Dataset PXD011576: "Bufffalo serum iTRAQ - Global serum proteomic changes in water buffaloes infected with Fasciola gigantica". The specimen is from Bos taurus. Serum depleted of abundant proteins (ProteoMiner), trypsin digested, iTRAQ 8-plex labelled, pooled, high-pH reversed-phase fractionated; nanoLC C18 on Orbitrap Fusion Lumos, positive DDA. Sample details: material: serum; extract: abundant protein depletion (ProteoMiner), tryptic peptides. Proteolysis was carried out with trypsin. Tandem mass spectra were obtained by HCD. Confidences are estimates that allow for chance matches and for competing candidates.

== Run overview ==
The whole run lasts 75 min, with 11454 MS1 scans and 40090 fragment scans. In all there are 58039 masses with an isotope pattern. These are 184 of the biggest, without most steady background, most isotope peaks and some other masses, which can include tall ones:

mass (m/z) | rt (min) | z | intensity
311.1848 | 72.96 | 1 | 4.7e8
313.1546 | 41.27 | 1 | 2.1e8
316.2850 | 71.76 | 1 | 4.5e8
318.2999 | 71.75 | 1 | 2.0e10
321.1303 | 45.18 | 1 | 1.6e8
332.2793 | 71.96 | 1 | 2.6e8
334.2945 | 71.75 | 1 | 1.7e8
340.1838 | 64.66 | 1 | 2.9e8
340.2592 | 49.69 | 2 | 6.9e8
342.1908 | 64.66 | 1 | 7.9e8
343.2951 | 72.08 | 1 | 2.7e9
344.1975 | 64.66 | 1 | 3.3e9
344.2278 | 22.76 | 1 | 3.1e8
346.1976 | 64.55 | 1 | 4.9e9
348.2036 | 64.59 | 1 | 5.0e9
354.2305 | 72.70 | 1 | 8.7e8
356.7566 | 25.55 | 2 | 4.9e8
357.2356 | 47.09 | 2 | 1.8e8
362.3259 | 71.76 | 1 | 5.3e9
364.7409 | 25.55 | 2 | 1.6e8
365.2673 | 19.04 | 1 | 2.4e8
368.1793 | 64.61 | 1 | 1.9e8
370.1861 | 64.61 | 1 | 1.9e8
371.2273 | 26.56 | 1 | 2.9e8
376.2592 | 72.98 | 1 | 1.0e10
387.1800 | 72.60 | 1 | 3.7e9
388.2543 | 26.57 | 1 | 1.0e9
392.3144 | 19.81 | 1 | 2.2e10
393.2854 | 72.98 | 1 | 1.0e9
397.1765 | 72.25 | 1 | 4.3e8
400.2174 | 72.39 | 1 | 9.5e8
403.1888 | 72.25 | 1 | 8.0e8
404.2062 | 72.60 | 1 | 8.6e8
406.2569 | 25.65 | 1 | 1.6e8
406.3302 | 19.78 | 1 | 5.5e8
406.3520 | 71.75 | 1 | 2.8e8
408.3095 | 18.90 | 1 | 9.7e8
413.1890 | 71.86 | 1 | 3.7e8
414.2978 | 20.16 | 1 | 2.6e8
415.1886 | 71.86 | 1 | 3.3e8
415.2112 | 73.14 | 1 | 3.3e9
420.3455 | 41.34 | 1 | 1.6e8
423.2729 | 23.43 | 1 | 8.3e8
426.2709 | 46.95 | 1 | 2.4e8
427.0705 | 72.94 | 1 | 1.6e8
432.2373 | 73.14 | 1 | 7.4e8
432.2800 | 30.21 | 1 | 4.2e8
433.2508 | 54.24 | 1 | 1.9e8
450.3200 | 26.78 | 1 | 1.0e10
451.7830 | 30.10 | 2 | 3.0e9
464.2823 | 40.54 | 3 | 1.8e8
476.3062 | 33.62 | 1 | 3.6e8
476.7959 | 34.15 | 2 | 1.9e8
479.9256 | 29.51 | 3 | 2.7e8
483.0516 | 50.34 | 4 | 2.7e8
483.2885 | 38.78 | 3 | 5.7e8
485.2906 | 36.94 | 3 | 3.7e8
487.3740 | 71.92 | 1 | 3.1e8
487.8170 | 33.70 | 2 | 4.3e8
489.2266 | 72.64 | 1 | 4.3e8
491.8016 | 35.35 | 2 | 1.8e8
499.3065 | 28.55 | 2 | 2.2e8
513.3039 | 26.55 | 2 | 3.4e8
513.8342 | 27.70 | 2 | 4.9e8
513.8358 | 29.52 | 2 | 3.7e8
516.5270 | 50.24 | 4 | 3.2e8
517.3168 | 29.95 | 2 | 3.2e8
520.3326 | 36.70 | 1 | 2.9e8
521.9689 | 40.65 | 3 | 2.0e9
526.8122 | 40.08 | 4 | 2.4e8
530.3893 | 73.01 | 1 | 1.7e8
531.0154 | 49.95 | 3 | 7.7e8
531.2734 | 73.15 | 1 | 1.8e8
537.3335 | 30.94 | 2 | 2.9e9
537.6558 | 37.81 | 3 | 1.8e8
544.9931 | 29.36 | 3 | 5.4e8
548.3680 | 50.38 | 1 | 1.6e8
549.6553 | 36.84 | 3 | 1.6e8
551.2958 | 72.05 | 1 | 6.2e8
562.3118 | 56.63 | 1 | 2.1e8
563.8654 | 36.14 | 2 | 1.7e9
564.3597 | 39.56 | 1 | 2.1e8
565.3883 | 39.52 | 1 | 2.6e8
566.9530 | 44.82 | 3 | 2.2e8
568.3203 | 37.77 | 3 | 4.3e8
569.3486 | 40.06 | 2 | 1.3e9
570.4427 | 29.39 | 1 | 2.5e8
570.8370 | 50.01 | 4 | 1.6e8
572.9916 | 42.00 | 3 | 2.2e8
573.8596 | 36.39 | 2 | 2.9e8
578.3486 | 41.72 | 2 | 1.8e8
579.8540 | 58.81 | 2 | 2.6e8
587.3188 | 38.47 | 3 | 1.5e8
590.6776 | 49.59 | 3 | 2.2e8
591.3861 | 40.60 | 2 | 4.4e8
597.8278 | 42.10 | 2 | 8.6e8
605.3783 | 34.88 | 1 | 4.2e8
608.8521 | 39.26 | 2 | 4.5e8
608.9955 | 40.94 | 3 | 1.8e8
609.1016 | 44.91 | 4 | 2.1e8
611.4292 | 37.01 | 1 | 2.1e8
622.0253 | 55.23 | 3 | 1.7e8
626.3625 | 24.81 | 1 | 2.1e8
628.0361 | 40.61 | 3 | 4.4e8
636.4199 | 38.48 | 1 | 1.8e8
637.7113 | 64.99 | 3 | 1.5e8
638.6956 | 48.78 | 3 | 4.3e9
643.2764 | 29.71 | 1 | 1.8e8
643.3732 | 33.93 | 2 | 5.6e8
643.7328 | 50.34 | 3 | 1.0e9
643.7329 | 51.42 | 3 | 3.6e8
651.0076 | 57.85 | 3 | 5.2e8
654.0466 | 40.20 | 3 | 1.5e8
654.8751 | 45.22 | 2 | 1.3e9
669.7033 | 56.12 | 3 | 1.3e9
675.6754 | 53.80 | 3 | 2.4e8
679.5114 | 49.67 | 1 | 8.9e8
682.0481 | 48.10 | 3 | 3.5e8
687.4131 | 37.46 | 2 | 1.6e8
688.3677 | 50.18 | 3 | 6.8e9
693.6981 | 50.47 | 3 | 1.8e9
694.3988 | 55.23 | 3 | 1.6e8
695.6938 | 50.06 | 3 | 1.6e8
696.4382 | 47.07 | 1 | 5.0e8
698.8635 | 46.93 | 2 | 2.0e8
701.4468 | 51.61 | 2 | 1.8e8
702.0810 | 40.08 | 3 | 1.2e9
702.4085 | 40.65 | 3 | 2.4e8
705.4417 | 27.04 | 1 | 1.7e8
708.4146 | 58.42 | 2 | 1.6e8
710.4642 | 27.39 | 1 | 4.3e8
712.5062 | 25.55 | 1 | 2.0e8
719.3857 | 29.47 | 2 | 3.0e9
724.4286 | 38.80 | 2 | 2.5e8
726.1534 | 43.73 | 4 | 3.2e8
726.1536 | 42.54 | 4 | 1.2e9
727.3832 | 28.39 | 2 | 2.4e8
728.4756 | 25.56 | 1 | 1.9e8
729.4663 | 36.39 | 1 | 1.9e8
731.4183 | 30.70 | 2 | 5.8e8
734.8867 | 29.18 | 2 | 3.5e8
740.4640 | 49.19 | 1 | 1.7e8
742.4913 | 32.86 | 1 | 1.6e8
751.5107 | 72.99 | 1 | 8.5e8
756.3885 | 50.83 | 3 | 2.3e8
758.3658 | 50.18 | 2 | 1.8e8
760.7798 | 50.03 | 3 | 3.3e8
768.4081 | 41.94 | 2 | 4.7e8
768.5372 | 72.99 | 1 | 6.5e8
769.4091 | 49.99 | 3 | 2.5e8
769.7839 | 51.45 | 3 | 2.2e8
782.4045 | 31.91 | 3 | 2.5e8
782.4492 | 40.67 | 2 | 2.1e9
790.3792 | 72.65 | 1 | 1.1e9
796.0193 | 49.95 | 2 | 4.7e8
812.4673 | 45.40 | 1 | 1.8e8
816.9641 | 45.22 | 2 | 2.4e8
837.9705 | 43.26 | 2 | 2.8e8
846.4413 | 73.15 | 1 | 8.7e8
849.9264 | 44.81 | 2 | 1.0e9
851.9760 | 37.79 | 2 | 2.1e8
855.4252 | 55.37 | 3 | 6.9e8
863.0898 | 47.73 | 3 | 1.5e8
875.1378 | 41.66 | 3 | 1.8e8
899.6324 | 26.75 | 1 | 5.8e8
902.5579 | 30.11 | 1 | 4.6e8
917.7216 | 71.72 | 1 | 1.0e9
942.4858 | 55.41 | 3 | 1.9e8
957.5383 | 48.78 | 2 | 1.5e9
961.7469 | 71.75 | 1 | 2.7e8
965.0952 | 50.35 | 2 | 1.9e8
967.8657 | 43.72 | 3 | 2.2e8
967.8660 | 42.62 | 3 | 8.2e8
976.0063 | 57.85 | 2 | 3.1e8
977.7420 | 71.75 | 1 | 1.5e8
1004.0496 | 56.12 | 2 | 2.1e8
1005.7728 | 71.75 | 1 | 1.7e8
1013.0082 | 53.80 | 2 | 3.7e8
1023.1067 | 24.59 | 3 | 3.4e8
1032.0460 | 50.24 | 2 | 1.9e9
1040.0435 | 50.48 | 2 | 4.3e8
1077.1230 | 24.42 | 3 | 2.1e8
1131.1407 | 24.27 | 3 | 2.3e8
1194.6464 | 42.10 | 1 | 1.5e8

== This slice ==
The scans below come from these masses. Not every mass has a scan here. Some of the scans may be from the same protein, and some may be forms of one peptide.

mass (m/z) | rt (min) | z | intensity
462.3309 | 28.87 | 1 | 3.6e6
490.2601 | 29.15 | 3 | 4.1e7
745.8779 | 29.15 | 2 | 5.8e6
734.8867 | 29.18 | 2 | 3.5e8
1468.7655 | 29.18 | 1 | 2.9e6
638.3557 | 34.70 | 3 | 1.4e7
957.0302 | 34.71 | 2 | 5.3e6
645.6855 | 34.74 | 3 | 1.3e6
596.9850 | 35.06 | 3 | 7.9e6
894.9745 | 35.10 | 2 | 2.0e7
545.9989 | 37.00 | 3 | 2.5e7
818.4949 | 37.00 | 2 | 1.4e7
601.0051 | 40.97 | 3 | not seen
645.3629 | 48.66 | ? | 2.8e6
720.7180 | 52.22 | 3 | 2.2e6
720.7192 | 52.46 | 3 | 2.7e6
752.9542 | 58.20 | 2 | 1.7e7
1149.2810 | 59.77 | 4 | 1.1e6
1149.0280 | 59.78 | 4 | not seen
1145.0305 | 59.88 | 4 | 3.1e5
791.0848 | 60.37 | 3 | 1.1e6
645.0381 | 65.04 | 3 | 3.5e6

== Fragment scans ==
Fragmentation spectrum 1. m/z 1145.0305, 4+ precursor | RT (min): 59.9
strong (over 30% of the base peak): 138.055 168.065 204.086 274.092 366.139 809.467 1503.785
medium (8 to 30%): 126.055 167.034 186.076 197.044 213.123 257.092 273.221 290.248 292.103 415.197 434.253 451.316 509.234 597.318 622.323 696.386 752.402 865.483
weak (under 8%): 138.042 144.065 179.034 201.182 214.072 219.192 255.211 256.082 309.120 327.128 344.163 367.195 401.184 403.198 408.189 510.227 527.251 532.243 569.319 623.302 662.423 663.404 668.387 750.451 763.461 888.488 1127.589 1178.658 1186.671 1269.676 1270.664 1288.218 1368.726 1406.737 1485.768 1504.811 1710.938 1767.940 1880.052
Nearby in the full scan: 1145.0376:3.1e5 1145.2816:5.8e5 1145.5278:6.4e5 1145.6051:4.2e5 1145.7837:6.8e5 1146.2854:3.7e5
Candidates, best first:
- (itraq8)-EYVLPSFEVQLTPN(HexNAc4Hex5NeuAc2)K(itraq8) 90%
Marked peaks: 204.086 oxonium HexNAc | 138.055 oxonium HexNAc fragment | 168.065 oxonium HexNAc-2H2O | 274.092 oxonium NeuAc-H2O | 366.139 oxonium HexHexNAc | 809.467 b4 | 186.076 oxonium HexNAc-H2O | 696.386 b3 | 292.103 oxonium NeuAc | 434.253 b1 | 597.318 b2 | 451.316 y1 | 144.065 oxonium HexNAc fragment | 1288.218 Y1 2+ | 662.423 y3 | 1186.671 Y0 2+ | 668.387 a3 | 569.319 a2 | 1368.726 b9 | 1710.938 b12 | 1269.676 b8 | 763.461 y4

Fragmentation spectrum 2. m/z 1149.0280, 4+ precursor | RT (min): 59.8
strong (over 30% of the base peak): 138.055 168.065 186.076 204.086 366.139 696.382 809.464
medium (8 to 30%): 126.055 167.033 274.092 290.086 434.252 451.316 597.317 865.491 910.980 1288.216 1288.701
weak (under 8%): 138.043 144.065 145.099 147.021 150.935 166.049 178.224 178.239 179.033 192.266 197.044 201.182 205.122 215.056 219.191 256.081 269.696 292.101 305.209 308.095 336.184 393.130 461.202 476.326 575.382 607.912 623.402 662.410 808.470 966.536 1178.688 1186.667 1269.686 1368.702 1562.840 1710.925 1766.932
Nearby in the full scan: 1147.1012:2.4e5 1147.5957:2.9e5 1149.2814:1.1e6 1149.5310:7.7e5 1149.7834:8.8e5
Candidates, best first:
- (itraq8)-EYVLPSFEVQLTPN(HexNAc4Hex5NeuAc1NeuGc1)K(itraq8) 90%
Marked peaks: 204.086 oxonium HexNAc | 138.055 oxonium HexNAc fragment | 168.065 oxonium HexNAc-2H2O | 366.139 oxonium HexHexNAc | 809.464 b4 | 186.076 oxonium HexNAc-H2O | 696.382 b3 | 274.092 oxonium NeuAc-H2O | 290.086 oxonium NeuGc-H2O | 434.252 b1 | 1288.216 Y1 2+ | 597.317 b2 | 451.316 y1 | 292.101 oxonium NeuAc | 144.065 oxonium HexNAc fragment | 1710.925 b12 | 662.410 y3 | 305.209 whole tag | 1186.667 Y0 2+ | 308.095 oxonium NeuGc | 461.202 internal PSFE

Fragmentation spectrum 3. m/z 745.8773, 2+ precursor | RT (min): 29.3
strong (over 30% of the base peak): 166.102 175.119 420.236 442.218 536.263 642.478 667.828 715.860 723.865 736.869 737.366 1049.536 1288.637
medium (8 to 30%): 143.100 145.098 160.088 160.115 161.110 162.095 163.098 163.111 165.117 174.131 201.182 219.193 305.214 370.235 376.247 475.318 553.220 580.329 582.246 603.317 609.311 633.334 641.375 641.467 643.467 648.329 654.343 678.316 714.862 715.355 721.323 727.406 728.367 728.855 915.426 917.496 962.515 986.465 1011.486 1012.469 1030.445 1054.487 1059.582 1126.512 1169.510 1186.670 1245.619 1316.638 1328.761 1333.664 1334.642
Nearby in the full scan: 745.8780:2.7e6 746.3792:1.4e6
Candidates, best first:
- (itraq8)-DSFVPNTGTAR, carrying a sodium ion in place of a proton (+21.982 Da) at an undetermined site 25%
Marked peaks: 737.366 parent-NH3 2+ | 175.119 y1 | 736.869 parent-H2O 2+ | 442.218 b1 | 1049.536 y10 | 1288.637 a10 | 648.329 a3 | 962.515 y9 | 1316.638 b10 | 305.214 whole tag | 1245.619 b9

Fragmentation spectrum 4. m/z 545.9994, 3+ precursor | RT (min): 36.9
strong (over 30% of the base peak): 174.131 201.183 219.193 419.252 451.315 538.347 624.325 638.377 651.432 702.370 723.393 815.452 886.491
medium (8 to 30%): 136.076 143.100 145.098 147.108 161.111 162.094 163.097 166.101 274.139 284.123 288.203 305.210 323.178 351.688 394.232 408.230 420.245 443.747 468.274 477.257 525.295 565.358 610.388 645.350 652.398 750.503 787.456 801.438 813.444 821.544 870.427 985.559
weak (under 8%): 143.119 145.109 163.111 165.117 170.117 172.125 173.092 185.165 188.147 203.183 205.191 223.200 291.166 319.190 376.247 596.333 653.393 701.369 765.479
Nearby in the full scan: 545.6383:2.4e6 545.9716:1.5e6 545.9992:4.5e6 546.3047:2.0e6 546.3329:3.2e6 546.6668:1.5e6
Candidates, best first:
- (itraq8)-NPEGIAVISK(itraq8) 99%
Marked peaks: 702.370 b4 | 538.347 y2 | 419.252 b1 | 886.491 b6 | 451.315 y1 | 651.432 y3 | 815.452 b5 | 985.559 b7 | 305.210 whole tag | 645.350 b3 | 750.503 y4 | 821.544 y5 | 284.123 internal PEG | 787.456 a5

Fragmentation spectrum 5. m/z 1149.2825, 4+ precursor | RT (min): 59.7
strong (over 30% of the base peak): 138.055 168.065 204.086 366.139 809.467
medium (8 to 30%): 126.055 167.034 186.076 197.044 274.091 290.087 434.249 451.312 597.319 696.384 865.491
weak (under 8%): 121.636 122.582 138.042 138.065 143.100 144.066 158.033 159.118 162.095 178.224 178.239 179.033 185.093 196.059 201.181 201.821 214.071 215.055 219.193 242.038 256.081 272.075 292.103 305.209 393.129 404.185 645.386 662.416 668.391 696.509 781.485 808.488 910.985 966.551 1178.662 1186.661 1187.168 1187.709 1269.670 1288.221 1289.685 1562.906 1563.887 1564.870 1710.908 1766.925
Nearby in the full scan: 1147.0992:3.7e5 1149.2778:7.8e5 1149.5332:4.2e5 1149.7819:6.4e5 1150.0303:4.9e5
Candidates, best first:
- (itraq8)-EYVLPSFEVQLTPNK(itraq8), glycosylated (about 2222 Da of glycan, composition uncertain) 90%
Marked peaks: 138.055 oxonium HexNAc fragment | 204.086 oxonium HexNAc | 168.065 oxonium HexNAc-2H2O | 366.139 oxonium HexHexNAc | 809.467 b4 | 186.076 oxonium HexNAc-H2O | 274.091 oxonium NeuAc-H2O | 696.384 b3 | 597.319 b2 | 434.249 b1 | 451.312 y1 | 1288.221 Y1 2+ | 292.103 oxonium NeuAc | 1187.168 Y0 2+ isotope | 1269.670 b8 | 144.066 oxonium HexNAc fragment | 662.416 y3 | 1186.661 Y0 2+ | 1563.887 y11 | 668.391 a3 | 1710.908 b12 | 305.209 whole tag | 645.386 y3-NH3 | 185.093 internal PS

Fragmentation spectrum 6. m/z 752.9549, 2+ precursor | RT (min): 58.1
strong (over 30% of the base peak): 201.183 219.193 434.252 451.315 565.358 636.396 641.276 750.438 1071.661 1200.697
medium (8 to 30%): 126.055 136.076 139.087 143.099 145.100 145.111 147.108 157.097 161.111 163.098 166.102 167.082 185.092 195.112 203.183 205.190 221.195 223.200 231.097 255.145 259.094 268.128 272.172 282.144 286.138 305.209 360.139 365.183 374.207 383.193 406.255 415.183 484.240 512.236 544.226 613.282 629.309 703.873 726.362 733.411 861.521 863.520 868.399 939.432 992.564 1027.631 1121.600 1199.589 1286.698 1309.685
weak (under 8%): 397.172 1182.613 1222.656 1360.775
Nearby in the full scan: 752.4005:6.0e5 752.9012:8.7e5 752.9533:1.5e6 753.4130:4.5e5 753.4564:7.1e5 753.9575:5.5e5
Candidates, best first:
- (itraq8)-EPLYILVTPR 25%
Marked peaks: 1071.661 y9 | 434.252 b1 | 136.076 immonium Y | 861.521 y7 | 272.172 y2 | 406.255 a1 | 255.145 y2-NH3

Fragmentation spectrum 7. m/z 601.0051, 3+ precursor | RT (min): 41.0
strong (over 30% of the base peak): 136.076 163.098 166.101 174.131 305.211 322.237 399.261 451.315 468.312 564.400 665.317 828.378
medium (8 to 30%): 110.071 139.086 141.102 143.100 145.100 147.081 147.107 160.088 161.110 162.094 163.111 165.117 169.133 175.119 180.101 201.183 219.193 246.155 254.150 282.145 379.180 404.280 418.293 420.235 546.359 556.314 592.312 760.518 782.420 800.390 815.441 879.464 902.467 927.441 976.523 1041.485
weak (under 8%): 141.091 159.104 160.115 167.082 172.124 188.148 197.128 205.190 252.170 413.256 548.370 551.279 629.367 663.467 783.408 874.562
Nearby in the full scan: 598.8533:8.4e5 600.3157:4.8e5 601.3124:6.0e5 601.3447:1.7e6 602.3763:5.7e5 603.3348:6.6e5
Candidates, best first:
- (itraq8)-DMNYVNPVIK(itraq8) 99%
Marked peaks: 665.317 b3 | 136.076 immonium Y | 451.315 y1 | 305.211 whole tag | 564.400 y2 | 828.378 b4 | 760.518 y4 | 1041.485 b6 | 927.441 b5 | 420.235 b1 | 800.390 a4 | 874.562 y5 | 551.279 b2 | 663.467 y3

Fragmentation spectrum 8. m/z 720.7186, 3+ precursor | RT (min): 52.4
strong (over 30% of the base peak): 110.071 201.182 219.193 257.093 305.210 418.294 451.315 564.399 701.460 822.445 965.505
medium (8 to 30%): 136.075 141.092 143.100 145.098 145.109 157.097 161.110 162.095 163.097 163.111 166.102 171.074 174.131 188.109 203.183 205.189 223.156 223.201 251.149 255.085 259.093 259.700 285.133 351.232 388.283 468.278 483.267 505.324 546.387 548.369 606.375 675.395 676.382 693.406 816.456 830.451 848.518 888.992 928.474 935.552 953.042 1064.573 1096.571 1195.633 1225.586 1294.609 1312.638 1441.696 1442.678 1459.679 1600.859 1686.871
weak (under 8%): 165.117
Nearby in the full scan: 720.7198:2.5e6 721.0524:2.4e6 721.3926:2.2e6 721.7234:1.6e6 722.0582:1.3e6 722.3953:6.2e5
Candidates, best first:
- [+304.2054]-ISTSEE[+14.0157]VC[+58.0055]SFHLK[+304.2054] 40%
Marked peaks: 451.315 y1 | 564.399 y2 | 965.505 b6 | 822.445 b5 | 110.071 immonium H | 418.294 b1 | 701.460 y3 | 305.210 whole tag | 1064.573 b7 | 351.232 y3 2+ | 1096.571 y6 | 693.406 b4 | 251.149 internal HL | 935.552 y5 | 1312.638 b9 | 1441.696 b10-H2O | 1294.609 b9-H2O | 675.395 b4-H2O | 223.156 internal HL-CO | 848.518 y4 | 468.278 y5 2+ | 1195.633 y7 | 606.375 b3 | 546.387 y2-H2O | 505.324 b2 | 1225.586 b8 | 1459.679 b10 | 285.133 internal FH

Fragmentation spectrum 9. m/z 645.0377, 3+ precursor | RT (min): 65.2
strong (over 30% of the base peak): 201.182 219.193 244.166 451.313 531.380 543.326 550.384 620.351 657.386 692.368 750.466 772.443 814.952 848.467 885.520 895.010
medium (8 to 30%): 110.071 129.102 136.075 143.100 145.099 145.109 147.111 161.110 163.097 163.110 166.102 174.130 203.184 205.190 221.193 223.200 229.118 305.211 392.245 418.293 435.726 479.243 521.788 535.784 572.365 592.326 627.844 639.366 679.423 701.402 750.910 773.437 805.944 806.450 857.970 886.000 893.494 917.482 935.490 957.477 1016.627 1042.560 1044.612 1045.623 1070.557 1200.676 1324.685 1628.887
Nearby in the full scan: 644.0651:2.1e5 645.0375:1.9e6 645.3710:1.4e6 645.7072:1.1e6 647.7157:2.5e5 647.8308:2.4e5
Candidates, best first:
- (itraq8)-LLHAEEWAEVK(itraq8) 98%
Marked peaks: 451.313 y1 | 692.368 b9 2+ | 750.466 y4 | 531.380 b2 | 550.384 y2 | 592.326 b7 2+ | 418.293 b1 | 305.211 whole tag | 639.366 parent-NH3 3+ | 679.423 y3 | 627.844 b8 2+ | 110.071 immonium H

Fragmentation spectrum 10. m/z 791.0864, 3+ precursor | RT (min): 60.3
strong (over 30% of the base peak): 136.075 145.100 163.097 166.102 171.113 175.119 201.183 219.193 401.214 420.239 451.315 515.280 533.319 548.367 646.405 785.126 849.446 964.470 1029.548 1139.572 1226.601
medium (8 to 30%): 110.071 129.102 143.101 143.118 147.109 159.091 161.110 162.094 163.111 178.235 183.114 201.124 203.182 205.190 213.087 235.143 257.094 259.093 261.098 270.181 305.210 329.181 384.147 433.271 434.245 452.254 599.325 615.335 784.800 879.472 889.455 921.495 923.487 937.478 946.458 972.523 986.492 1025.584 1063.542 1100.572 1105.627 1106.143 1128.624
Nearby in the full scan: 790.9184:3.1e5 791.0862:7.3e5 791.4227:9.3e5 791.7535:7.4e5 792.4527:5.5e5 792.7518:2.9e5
Candidates, best first:
- (itraq8)-DLLPDNGVYIDSFTLPER selected as M+3 99%
Marked peaks: 646.405 b3 | 136.075 immonium Y | 533.319 b2 | 964.470 y8 | 1029.548 b7 | 849.446 y7 | 420.239 b1 | 401.214 y3 | 175.119 y1 | 1128.624 b8 | 305.210 whole tag | 972.523 b6 | 946.458 y8-H2O

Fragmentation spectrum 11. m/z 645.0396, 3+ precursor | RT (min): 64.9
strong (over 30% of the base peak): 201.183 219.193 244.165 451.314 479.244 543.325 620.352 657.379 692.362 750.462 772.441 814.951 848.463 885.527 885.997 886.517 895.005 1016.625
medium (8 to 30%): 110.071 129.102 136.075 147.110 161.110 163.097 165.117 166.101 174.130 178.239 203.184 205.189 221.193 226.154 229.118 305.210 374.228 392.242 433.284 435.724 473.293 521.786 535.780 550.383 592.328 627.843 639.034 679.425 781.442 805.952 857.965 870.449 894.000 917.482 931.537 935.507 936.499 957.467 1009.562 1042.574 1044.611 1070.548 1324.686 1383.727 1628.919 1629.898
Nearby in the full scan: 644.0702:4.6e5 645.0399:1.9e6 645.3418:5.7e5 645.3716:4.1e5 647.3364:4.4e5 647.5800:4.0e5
The same precursor as scan 9 and at about the same time. Recurring here: scan 9's b7 2+, b8 2+, b9 2+, y1, y2, y3 and y4.
Candidates, best first:
- (itraq8)-LLHAEEWAEVK(itraq8) 85%
Marked peaks: 451.314 y1 | 692.362 b9 2+ | 750.462 y4 | 550.383 y2 | 592.328 b7 2+ | 627.843 b8 2+ | 1383.727 b9 | 110.071 immonium H | 639.034 parent-H2O 3+ | 305.210 whole tag | 679.425 y3

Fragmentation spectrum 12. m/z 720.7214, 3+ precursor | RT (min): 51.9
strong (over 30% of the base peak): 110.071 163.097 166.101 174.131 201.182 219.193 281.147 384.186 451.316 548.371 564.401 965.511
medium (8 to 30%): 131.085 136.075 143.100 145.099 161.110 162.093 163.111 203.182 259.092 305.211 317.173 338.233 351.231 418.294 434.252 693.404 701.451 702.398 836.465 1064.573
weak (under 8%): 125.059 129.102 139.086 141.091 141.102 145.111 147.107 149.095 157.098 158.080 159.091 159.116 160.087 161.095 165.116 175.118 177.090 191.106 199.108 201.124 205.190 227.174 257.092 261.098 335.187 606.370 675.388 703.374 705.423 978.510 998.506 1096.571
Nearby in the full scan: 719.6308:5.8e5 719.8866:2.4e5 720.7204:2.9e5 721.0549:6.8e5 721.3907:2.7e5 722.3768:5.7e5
Candidates, best first:
- [+304.2054]-ISTSE[+14.0157]EVC[+58.0055]SFHLK[+304.2054] 40%
Marked peaks: 451.316 y1 | 110.071 immonium H | 564.401 y2 | 965.511 b6 | 418.294 b1 | 351.231 y3 2+ | 305.211 whole tag | 701.451 y3 | 1064.573 b7 | 836.465 b5 | 693.404 b4 | 675.388 b4-H2O | 606.370 b3 | 1096.571 y6

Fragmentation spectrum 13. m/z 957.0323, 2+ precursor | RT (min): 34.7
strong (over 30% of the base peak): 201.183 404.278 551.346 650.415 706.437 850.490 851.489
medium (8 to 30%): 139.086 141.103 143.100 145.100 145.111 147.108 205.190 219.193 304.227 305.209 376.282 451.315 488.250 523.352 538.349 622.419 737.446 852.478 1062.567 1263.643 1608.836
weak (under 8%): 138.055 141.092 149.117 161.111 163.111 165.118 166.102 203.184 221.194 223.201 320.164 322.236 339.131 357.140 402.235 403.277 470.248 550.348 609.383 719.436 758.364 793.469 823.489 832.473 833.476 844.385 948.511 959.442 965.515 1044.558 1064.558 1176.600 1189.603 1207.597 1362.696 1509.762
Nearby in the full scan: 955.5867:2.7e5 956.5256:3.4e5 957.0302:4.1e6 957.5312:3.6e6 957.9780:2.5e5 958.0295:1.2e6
Candidates, best first:
- (itraq8)-VFVSNPDGSPASK(itraq8) 99%
Marked peaks: 404.278 b1 | 551.346 b2 | 706.437 y4 | 650.415 b3 | 851.489 b5 | 850.490 y6 | 1062.567 y8 | 305.209 whole tag | 451.315 y1 | 376.282 a1 | 538.349 y2 | 523.352 a2 | 737.446 b4 | 622.419 a3 | 1263.643 y10 | 719.436 b4-H2O | 833.476 b5-H2O | 1509.762 y12 | 357.140 internal PDGS | 793.469 y5 | 1176.600 y9 | 965.515 y7 | 823.489 a5 | 832.473 y6-H2O | 1189.603 b9-H2O | 1044.558 y8-H2O | 948.511 parent-NH3 2+ | 1362.696 y11 | 609.383 y3

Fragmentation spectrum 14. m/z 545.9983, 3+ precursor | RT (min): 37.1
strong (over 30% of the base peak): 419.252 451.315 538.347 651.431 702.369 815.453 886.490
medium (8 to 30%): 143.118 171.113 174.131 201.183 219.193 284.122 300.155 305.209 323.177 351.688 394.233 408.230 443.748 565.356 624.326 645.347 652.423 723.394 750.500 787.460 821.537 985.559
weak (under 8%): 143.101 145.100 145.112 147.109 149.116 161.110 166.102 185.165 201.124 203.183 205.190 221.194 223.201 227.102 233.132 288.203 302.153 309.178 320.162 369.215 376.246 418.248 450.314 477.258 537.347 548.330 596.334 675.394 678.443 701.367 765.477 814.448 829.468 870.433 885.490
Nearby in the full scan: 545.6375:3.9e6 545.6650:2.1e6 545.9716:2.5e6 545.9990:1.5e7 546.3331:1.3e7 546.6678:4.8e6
The same precursor as scan 4 and at about the same time. Shared peaks include that scan's b5, b6, b7, y1, y2, y3, y4 and y5.
Candidates, best first:
- (itraq8)-NPEGIAVISK(itraq8) 99%
Marked peaks: 702.369 b4 | 538.347 y2 | 419.252 b1 | 886.490 b6 | 451.315 y1 | 651.431 y3 | 815.453 b5 | 985.559 b7 | 750.500 y4 | 645.347 b3 | 143.118 internal GI-CO | 305.209 whole tag | 821.537 y5 | 284.122 internal PEG | 171.113 internal GI | 300.155 internal EGI | 787.460 a5 | 201.124 internal IS | 227.102 internal PE

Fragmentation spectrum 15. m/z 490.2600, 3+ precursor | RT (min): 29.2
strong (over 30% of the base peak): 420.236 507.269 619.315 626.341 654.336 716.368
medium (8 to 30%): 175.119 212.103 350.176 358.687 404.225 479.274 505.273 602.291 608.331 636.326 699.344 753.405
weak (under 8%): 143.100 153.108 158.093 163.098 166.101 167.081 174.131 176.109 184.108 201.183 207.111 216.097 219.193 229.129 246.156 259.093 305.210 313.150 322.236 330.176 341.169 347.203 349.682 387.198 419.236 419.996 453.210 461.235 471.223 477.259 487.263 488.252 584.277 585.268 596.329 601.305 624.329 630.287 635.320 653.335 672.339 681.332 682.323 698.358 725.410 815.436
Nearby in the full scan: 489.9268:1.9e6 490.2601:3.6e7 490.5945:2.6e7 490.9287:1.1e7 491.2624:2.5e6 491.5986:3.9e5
Candidates, best first:
- (itraq8)-DSFVPNTGTAR 99%
Marked peaks: 716.368 y7 | 654.336 b3 | 507.269 b2 | 626.341 a3 | 420.236 b1 | 619.315 y6 | 636.326 b3-H2O | 505.273 y5 | 602.291 y6-NH3 | 212.103 internal PN | 358.687 y7 2+ | 699.344 y7-NH3 | 404.225 y4 | 175.119 y1 | 753.405 b4 | 350.176 y7-NH3 2+ | 479.274 a2 | 698.358 y7-H2O | 601.305 y6-H2O | 725.410 a4 | 349.682 y7-H2O 2+ | 313.150 internal PNT | 184.108 internal PN-CO | 347.203 y3 | 487.263 y5-H2O | 158.093 y1-NH3 | 246.156 y2 | 229.129 y2-NH3 | 216.097 internal NT | 815.436 y8 | 305.210 whole tag | 387.198 y4-NH3 | 471.223 internal PNTGT | 330.176 y3-NH3

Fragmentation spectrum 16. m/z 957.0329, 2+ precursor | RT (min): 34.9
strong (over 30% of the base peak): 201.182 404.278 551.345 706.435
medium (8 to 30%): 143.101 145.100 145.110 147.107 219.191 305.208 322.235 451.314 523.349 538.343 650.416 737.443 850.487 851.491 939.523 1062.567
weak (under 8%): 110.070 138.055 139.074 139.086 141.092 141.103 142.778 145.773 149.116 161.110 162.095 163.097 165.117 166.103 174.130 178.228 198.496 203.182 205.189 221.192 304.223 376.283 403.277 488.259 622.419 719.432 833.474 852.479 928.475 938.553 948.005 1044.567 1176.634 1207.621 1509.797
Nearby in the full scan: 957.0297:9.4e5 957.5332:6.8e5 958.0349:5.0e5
The same precursor as scan 13 and at about the same time. Recurring here: that scan's b3, b4, b5, y1, y2, y4, y6 and y8.
Candidates, best first:
- (itraq8)-VFVSNPDGSPASK(itraq8) 99%
Marked peaks: 404.278 b1 | 551.345 b2 | 706.435 y4 | 305.208 whole tag | 851.491 b5 | 650.416 b3 | 850.487 y6 | 1062.567 y8 | 451.314 y1 | 538.343 y2 | 523.349 a2 | 737.443 b4 | 376.283 a1 | 1509.797 y12 | 1207.621 b9 | 1044.567 y8-H2O | 719.432 b4-H2O | 622.419 a3 | 833.474 b5-H2O | 948.005 parent-H2O 2+

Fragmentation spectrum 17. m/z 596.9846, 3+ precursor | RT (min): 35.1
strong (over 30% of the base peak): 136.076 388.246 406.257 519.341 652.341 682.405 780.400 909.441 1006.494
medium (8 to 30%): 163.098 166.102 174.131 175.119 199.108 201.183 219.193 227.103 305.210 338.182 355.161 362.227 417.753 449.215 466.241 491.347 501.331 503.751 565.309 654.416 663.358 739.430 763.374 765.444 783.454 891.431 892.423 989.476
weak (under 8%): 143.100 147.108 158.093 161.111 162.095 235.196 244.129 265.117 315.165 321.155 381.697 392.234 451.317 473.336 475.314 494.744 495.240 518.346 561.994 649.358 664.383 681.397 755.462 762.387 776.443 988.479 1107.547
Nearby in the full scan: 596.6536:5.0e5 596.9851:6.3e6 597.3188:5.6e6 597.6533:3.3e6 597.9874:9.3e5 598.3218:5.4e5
Candidates, best first:
- (itraq8)-TIYTPEQSVQYR 99%
Marked peaks: 1006.494 y8 | 519.341 b2 | 136.076 immonium Y | 780.400 y6 | 682.405 b3 | 406.257 b1 | 652.341 y5 | 909.441 y7 | 501.331 b2-H2O | 227.103 internal PE | 199.108 internal TP | 765.444 b4-H2O | 783.454 b4 | 565.309 y4 | 466.241 y3 | 763.374 y6-NH3 | 654.416 a3 | 175.119 y1 | 503.751 y8 2+ | 355.161 internal PEQ | 491.347 a2 | 891.431 y7-H2O | 892.423 y7-NH3 | 338.182 y2 | 989.476 y8-NH3 | 305.210 whole tag | 449.215 y3-NH3 | 762.387 y6-H2O | 1107.547 y9 | 265.117 internal YT | 495.240 y8-NH3 2+ | 321.155 y2-NH3 | 755.462 a4 | 381.697 y6-H2O 2+ | 988.479 y8-H2O | 158.093 y1-NH3 | 494.744 y8-H2O 2+ | 315.165 internal QSV

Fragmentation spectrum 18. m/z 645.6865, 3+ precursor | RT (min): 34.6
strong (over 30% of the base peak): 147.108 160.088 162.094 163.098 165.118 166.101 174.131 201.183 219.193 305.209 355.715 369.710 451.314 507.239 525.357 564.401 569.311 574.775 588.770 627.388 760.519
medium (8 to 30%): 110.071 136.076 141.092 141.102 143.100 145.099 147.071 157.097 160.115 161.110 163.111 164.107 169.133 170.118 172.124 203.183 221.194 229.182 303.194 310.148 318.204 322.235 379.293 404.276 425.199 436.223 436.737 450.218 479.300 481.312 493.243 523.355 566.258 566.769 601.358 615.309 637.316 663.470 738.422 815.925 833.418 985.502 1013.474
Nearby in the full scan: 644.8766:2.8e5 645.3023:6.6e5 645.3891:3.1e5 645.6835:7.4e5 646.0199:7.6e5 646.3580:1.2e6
Candidates, best first: unassigned

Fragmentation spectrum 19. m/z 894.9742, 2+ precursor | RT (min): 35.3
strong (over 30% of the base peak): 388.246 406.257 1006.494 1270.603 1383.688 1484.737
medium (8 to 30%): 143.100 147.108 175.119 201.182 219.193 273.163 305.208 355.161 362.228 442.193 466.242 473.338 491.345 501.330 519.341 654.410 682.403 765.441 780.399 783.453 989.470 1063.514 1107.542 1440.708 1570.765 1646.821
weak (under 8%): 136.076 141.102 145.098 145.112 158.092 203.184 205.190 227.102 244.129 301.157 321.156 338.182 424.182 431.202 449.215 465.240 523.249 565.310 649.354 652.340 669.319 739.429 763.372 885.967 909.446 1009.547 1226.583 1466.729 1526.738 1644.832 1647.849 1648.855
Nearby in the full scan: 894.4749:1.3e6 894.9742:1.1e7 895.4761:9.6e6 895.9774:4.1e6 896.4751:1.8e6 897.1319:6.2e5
The same neutral mass as scan 17, in a different charge state and at about the same time. The peaks in common include scan 17's y2, y3, y4, y5, y6, y7, y8 and y9.
Candidates, best first:
- (itraq8)-TIYTPEQSVQYR 99%
Marked peaks: 1006.494 y8 | 1270.603 y10 | 1383.688 y11 | 406.257 b1 | 1107.542 y9 | 780.399 y6 | 519.341 b2 | 175.119 y1 | 355.161 internal PEQ | 682.403 b3 | 783.453 b4 | 501.330 b2-H2O | 491.345 a2 | 765.441 b4-H2O | 989.470 y8-NH3 | 654.410 a3 | 442.193 internal PEQS | 466.242 y3 | 652.340 y5 | 885.967 parent-H2O 2+ | 227.102 internal PE | 338.182 y2 | 321.156 y2-NH3 | 158.092 y1-NH3 | 909.446 y7 | 669.319 internal PEQSVQ | 565.310 y4 | 136.076 immonium Y | 449.215 y3-NH3 | 763.372 y6-NH3 | 1009.547 b6

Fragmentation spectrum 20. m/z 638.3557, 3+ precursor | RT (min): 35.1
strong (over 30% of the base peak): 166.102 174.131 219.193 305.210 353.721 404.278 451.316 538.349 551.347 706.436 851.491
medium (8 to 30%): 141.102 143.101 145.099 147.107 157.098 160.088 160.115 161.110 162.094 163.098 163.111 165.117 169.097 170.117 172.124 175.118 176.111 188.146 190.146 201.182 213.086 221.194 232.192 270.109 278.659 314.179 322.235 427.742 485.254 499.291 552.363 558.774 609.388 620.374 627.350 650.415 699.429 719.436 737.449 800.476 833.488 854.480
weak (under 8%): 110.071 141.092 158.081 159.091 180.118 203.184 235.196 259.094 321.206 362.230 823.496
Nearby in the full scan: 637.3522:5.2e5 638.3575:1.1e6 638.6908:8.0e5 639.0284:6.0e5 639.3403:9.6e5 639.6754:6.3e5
Same neutral mass as scan 13, at another charge and at about the same time. Shared peaks include that scan's b2, b3, b4, b5, y1, y2, y3 and y4.
Candidates, best first:
- (itraq8)-VFVSNPDGSPASK(itraq8) 99%
Marked peaks: 706.436 y4 | 404.278 b1 | 538.349 y2 | 451.316 y1 | 551.347 b2 | 851.491 b5 | 305.210 whole tag | 353.721 y4 2+ | 650.415 b3 | 609.388 y3 | 737.449 b4 | 719.436 b4-H2O | 270.109 internal PDG | 833.488 b5-H2O | 823.496 a5

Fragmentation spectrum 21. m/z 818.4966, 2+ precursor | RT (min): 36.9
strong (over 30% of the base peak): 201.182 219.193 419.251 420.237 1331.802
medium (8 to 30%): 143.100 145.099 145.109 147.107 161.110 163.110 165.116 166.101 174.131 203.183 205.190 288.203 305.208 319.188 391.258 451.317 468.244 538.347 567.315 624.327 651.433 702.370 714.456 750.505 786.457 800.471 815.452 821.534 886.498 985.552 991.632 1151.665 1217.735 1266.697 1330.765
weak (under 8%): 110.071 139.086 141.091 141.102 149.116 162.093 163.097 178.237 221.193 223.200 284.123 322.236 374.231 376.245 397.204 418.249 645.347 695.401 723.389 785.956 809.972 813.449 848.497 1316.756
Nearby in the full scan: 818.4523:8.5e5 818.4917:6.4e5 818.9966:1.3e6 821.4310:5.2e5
Same neutral mass as scan 4, at another charge and at about the same time. The peaks in common include scan 4's b5, b6, b7, y1, y2, y3, y4 and y5.
Candidates, best first:
- (itraq8)-NPEGIAVISK(itraq8) 99%
Marked peaks: 419.251 b1 | 451.317 y1 | 538.347 y2 | 1217.735 y9 | 305.208 whole tag | 886.498 b6 | 702.370 b4 | 985.552 b7 | 821.534 y5 | 651.433 y3 | 815.452 b5 | 391.258 a1 | 567.315 internal PEGIAV | 991.632 y7 | 468.244 internal PEGIA | 750.505 y4 | 645.347 b3 | 809.972 parent-NH3 2+ | 284.123 internal PEG | 397.204 internal PEGI

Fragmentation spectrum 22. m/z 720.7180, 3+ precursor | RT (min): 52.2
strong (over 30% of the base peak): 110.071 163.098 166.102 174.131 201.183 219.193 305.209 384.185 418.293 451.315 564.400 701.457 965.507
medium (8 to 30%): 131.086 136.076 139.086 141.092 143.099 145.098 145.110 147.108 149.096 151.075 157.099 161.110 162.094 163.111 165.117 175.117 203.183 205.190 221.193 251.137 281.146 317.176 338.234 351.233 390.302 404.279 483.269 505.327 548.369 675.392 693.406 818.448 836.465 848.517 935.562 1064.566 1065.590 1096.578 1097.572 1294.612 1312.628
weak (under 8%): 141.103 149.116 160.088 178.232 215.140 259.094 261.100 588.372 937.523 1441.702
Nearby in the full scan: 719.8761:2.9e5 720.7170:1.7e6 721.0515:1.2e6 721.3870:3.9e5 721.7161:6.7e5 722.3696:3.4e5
Candidates, best first:
- [+304.2054]-ISTSE[+14.0157]EVC[+58.0055]SFHLK[+304.2054] 40%
Marked peaks: 451.315 y1 | 564.400 y2 | 110.071 immonium H | 965.507 b6 | 418.293 b1 | 305.209 whole tag | 701.457 y3 | 351.233 y3 2+ | 836.465 b5 | 1064.566 b7 | 693.406 b4 | 675.392 b4-H2O | 1294.612 b9-H2O | 935.562 y5 | 1097.572 y6 isotope | 848.517 y4 | 1096.578 y6 | 505.327 b2 | 818.448 b5-H2O | 1312.628 b9 | 390.302 a1 | 1441.702 b10-H2O | 588.372 b3-H2O

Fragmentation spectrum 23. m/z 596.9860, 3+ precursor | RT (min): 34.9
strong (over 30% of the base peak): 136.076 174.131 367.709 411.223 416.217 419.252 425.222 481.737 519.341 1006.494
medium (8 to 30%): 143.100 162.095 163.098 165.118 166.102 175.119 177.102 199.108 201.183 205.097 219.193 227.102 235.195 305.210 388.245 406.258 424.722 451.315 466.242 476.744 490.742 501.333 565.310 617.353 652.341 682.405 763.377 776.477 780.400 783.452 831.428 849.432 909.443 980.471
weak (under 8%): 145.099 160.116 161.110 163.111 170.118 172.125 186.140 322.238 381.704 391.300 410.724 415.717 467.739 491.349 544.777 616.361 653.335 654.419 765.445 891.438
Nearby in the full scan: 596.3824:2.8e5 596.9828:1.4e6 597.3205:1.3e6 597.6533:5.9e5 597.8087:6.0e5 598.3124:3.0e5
Same neutral mass as scan 19, at another charge and at about the same time. Shared peaks include that scan's b4, y1, y3, y4, y5, y6, y7 and y8.
Candidates, best first:
- (itraq8)-TIYTPEQSVQYR 99%
Marked peaks: 1006.494 y8 | 136.076 immonium Y | 519.341 b2 | 780.400 y6 | 406.258 b1 | 682.405 b3 | 652.341 y5 | 909.443 y7 | 305.210 whole tag | 501.333 b2-H2O | 783.452 b4 | 466.242 y3 | 565.310 y4 | 175.119 y1 | 763.377 y6-NH3 | 765.445 b4-H2O | 381.704 y6-H2O 2+ | 654.419 a3 | 491.349 a2 | 891.438 y7-H2O

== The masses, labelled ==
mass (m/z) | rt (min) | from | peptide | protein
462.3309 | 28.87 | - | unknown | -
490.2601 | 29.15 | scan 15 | (itraq8)-DSFVPNTGTAR | Complement C5 (F1MY85)
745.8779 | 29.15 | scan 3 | (itraq8)-DSFVPNTGTAR with a sodium ion in place of a proton (+21.982 Da) (unlocalised) (only a guess) | Complement C5 (F1MY85), if the peptide is right
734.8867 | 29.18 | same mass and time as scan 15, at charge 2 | (itraq8)-DSFVPNTGTAR | Complement C5 (F1MY85)
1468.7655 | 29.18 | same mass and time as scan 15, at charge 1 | (itraq8)-DSFVPNTGTAR | Complement C5 (F1MY85)
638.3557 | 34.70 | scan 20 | (itraq8)-VFVSNPDGSPASK(itraq8) | Complement C3 (E1B805)
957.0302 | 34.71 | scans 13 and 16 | (itraq8)-VFVSNPDGSPASK(itraq8) | Complement C3 (E1B805)
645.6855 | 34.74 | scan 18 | unknown | -
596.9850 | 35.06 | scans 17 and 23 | (itraq8)-TIYTPEQSVQYR | Complement C3 (E1B805)
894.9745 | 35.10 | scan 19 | (itraq8)-TIYTPEQSVQYR | Complement C3 (E1B805)
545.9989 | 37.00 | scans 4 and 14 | (itraq8)-NPEGIAVISK(itraq8) | Complement C3 (E1B805)
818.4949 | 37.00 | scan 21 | (itraq8)-NPEGIAVISK(itraq8) | Complement C3 (E1B805)
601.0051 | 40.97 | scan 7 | (itraq8)-DMNYVNPVIK(itraq8) | Complement C5 (F1MY85)
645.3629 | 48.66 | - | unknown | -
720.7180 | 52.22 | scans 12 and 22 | [+304.2054]-ISTSE[+14.0157]EVC[+58.0055]SFHLK[+304.2054] (only a guess) | Complement C5 (F1MY85), if the peptide is right
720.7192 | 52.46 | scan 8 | [+304.2054]-ISTSEE[+14.0157]VC[+58.0055]SFHLK[+304.2054] (only a guess) | Complement C5 (F1MY85), if the peptide is right
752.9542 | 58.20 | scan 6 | (itraq8)-EPLYILVTPR (only a guess) | Complement C3 (E1B805), if the peptide is right
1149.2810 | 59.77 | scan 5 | (itraq8)-EYVLPSFEVQLTPNK(itraq8), glycosylated (about 2222 Da of glycan, composition uncertain) | Complement C3 (E1B805)
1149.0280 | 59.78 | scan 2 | (itraq8)-EYVLPSFEVQLTPN(HexNAc4Hex5NeuAc1NeuGc1)K(itraq8) | Complement C3 (E1B805)
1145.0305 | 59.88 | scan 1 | (itraq8)-EYVLPSFEVQLTPN(HexNAc4Hex5NeuAc2)K(itraq8) | Complement C3 (E1B805)
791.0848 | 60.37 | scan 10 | (itraq8)-DLLPDNGVYIDSFTLPER selected as M+3 | Complement C3 (E1B805)
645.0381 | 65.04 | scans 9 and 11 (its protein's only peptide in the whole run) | (itraq8)-LLHAEEWAEVK(itraq8) | ATOH1 (rests on one peptide)

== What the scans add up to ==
- Scans 1, 2, 4, 5, 10, 13, 14, 16, 17, 19, 20, 21 and 23: 5 peptides of Complement C3 (LOC528040, E1B805, Bos taurus). These scans cover residues 144-155, 176-203, 231-245 and 376-388 of its 1662 residues. Scan 6 may belong here too.
- Scans 7 and 15: 2 peptides of Complement C5 (C5, F1MY85, Bos taurus). These scans cover residues 1236-1246 and 1263-1272 of its 1677 residues. Scans 3, 8, 12 and 22 may belong here too.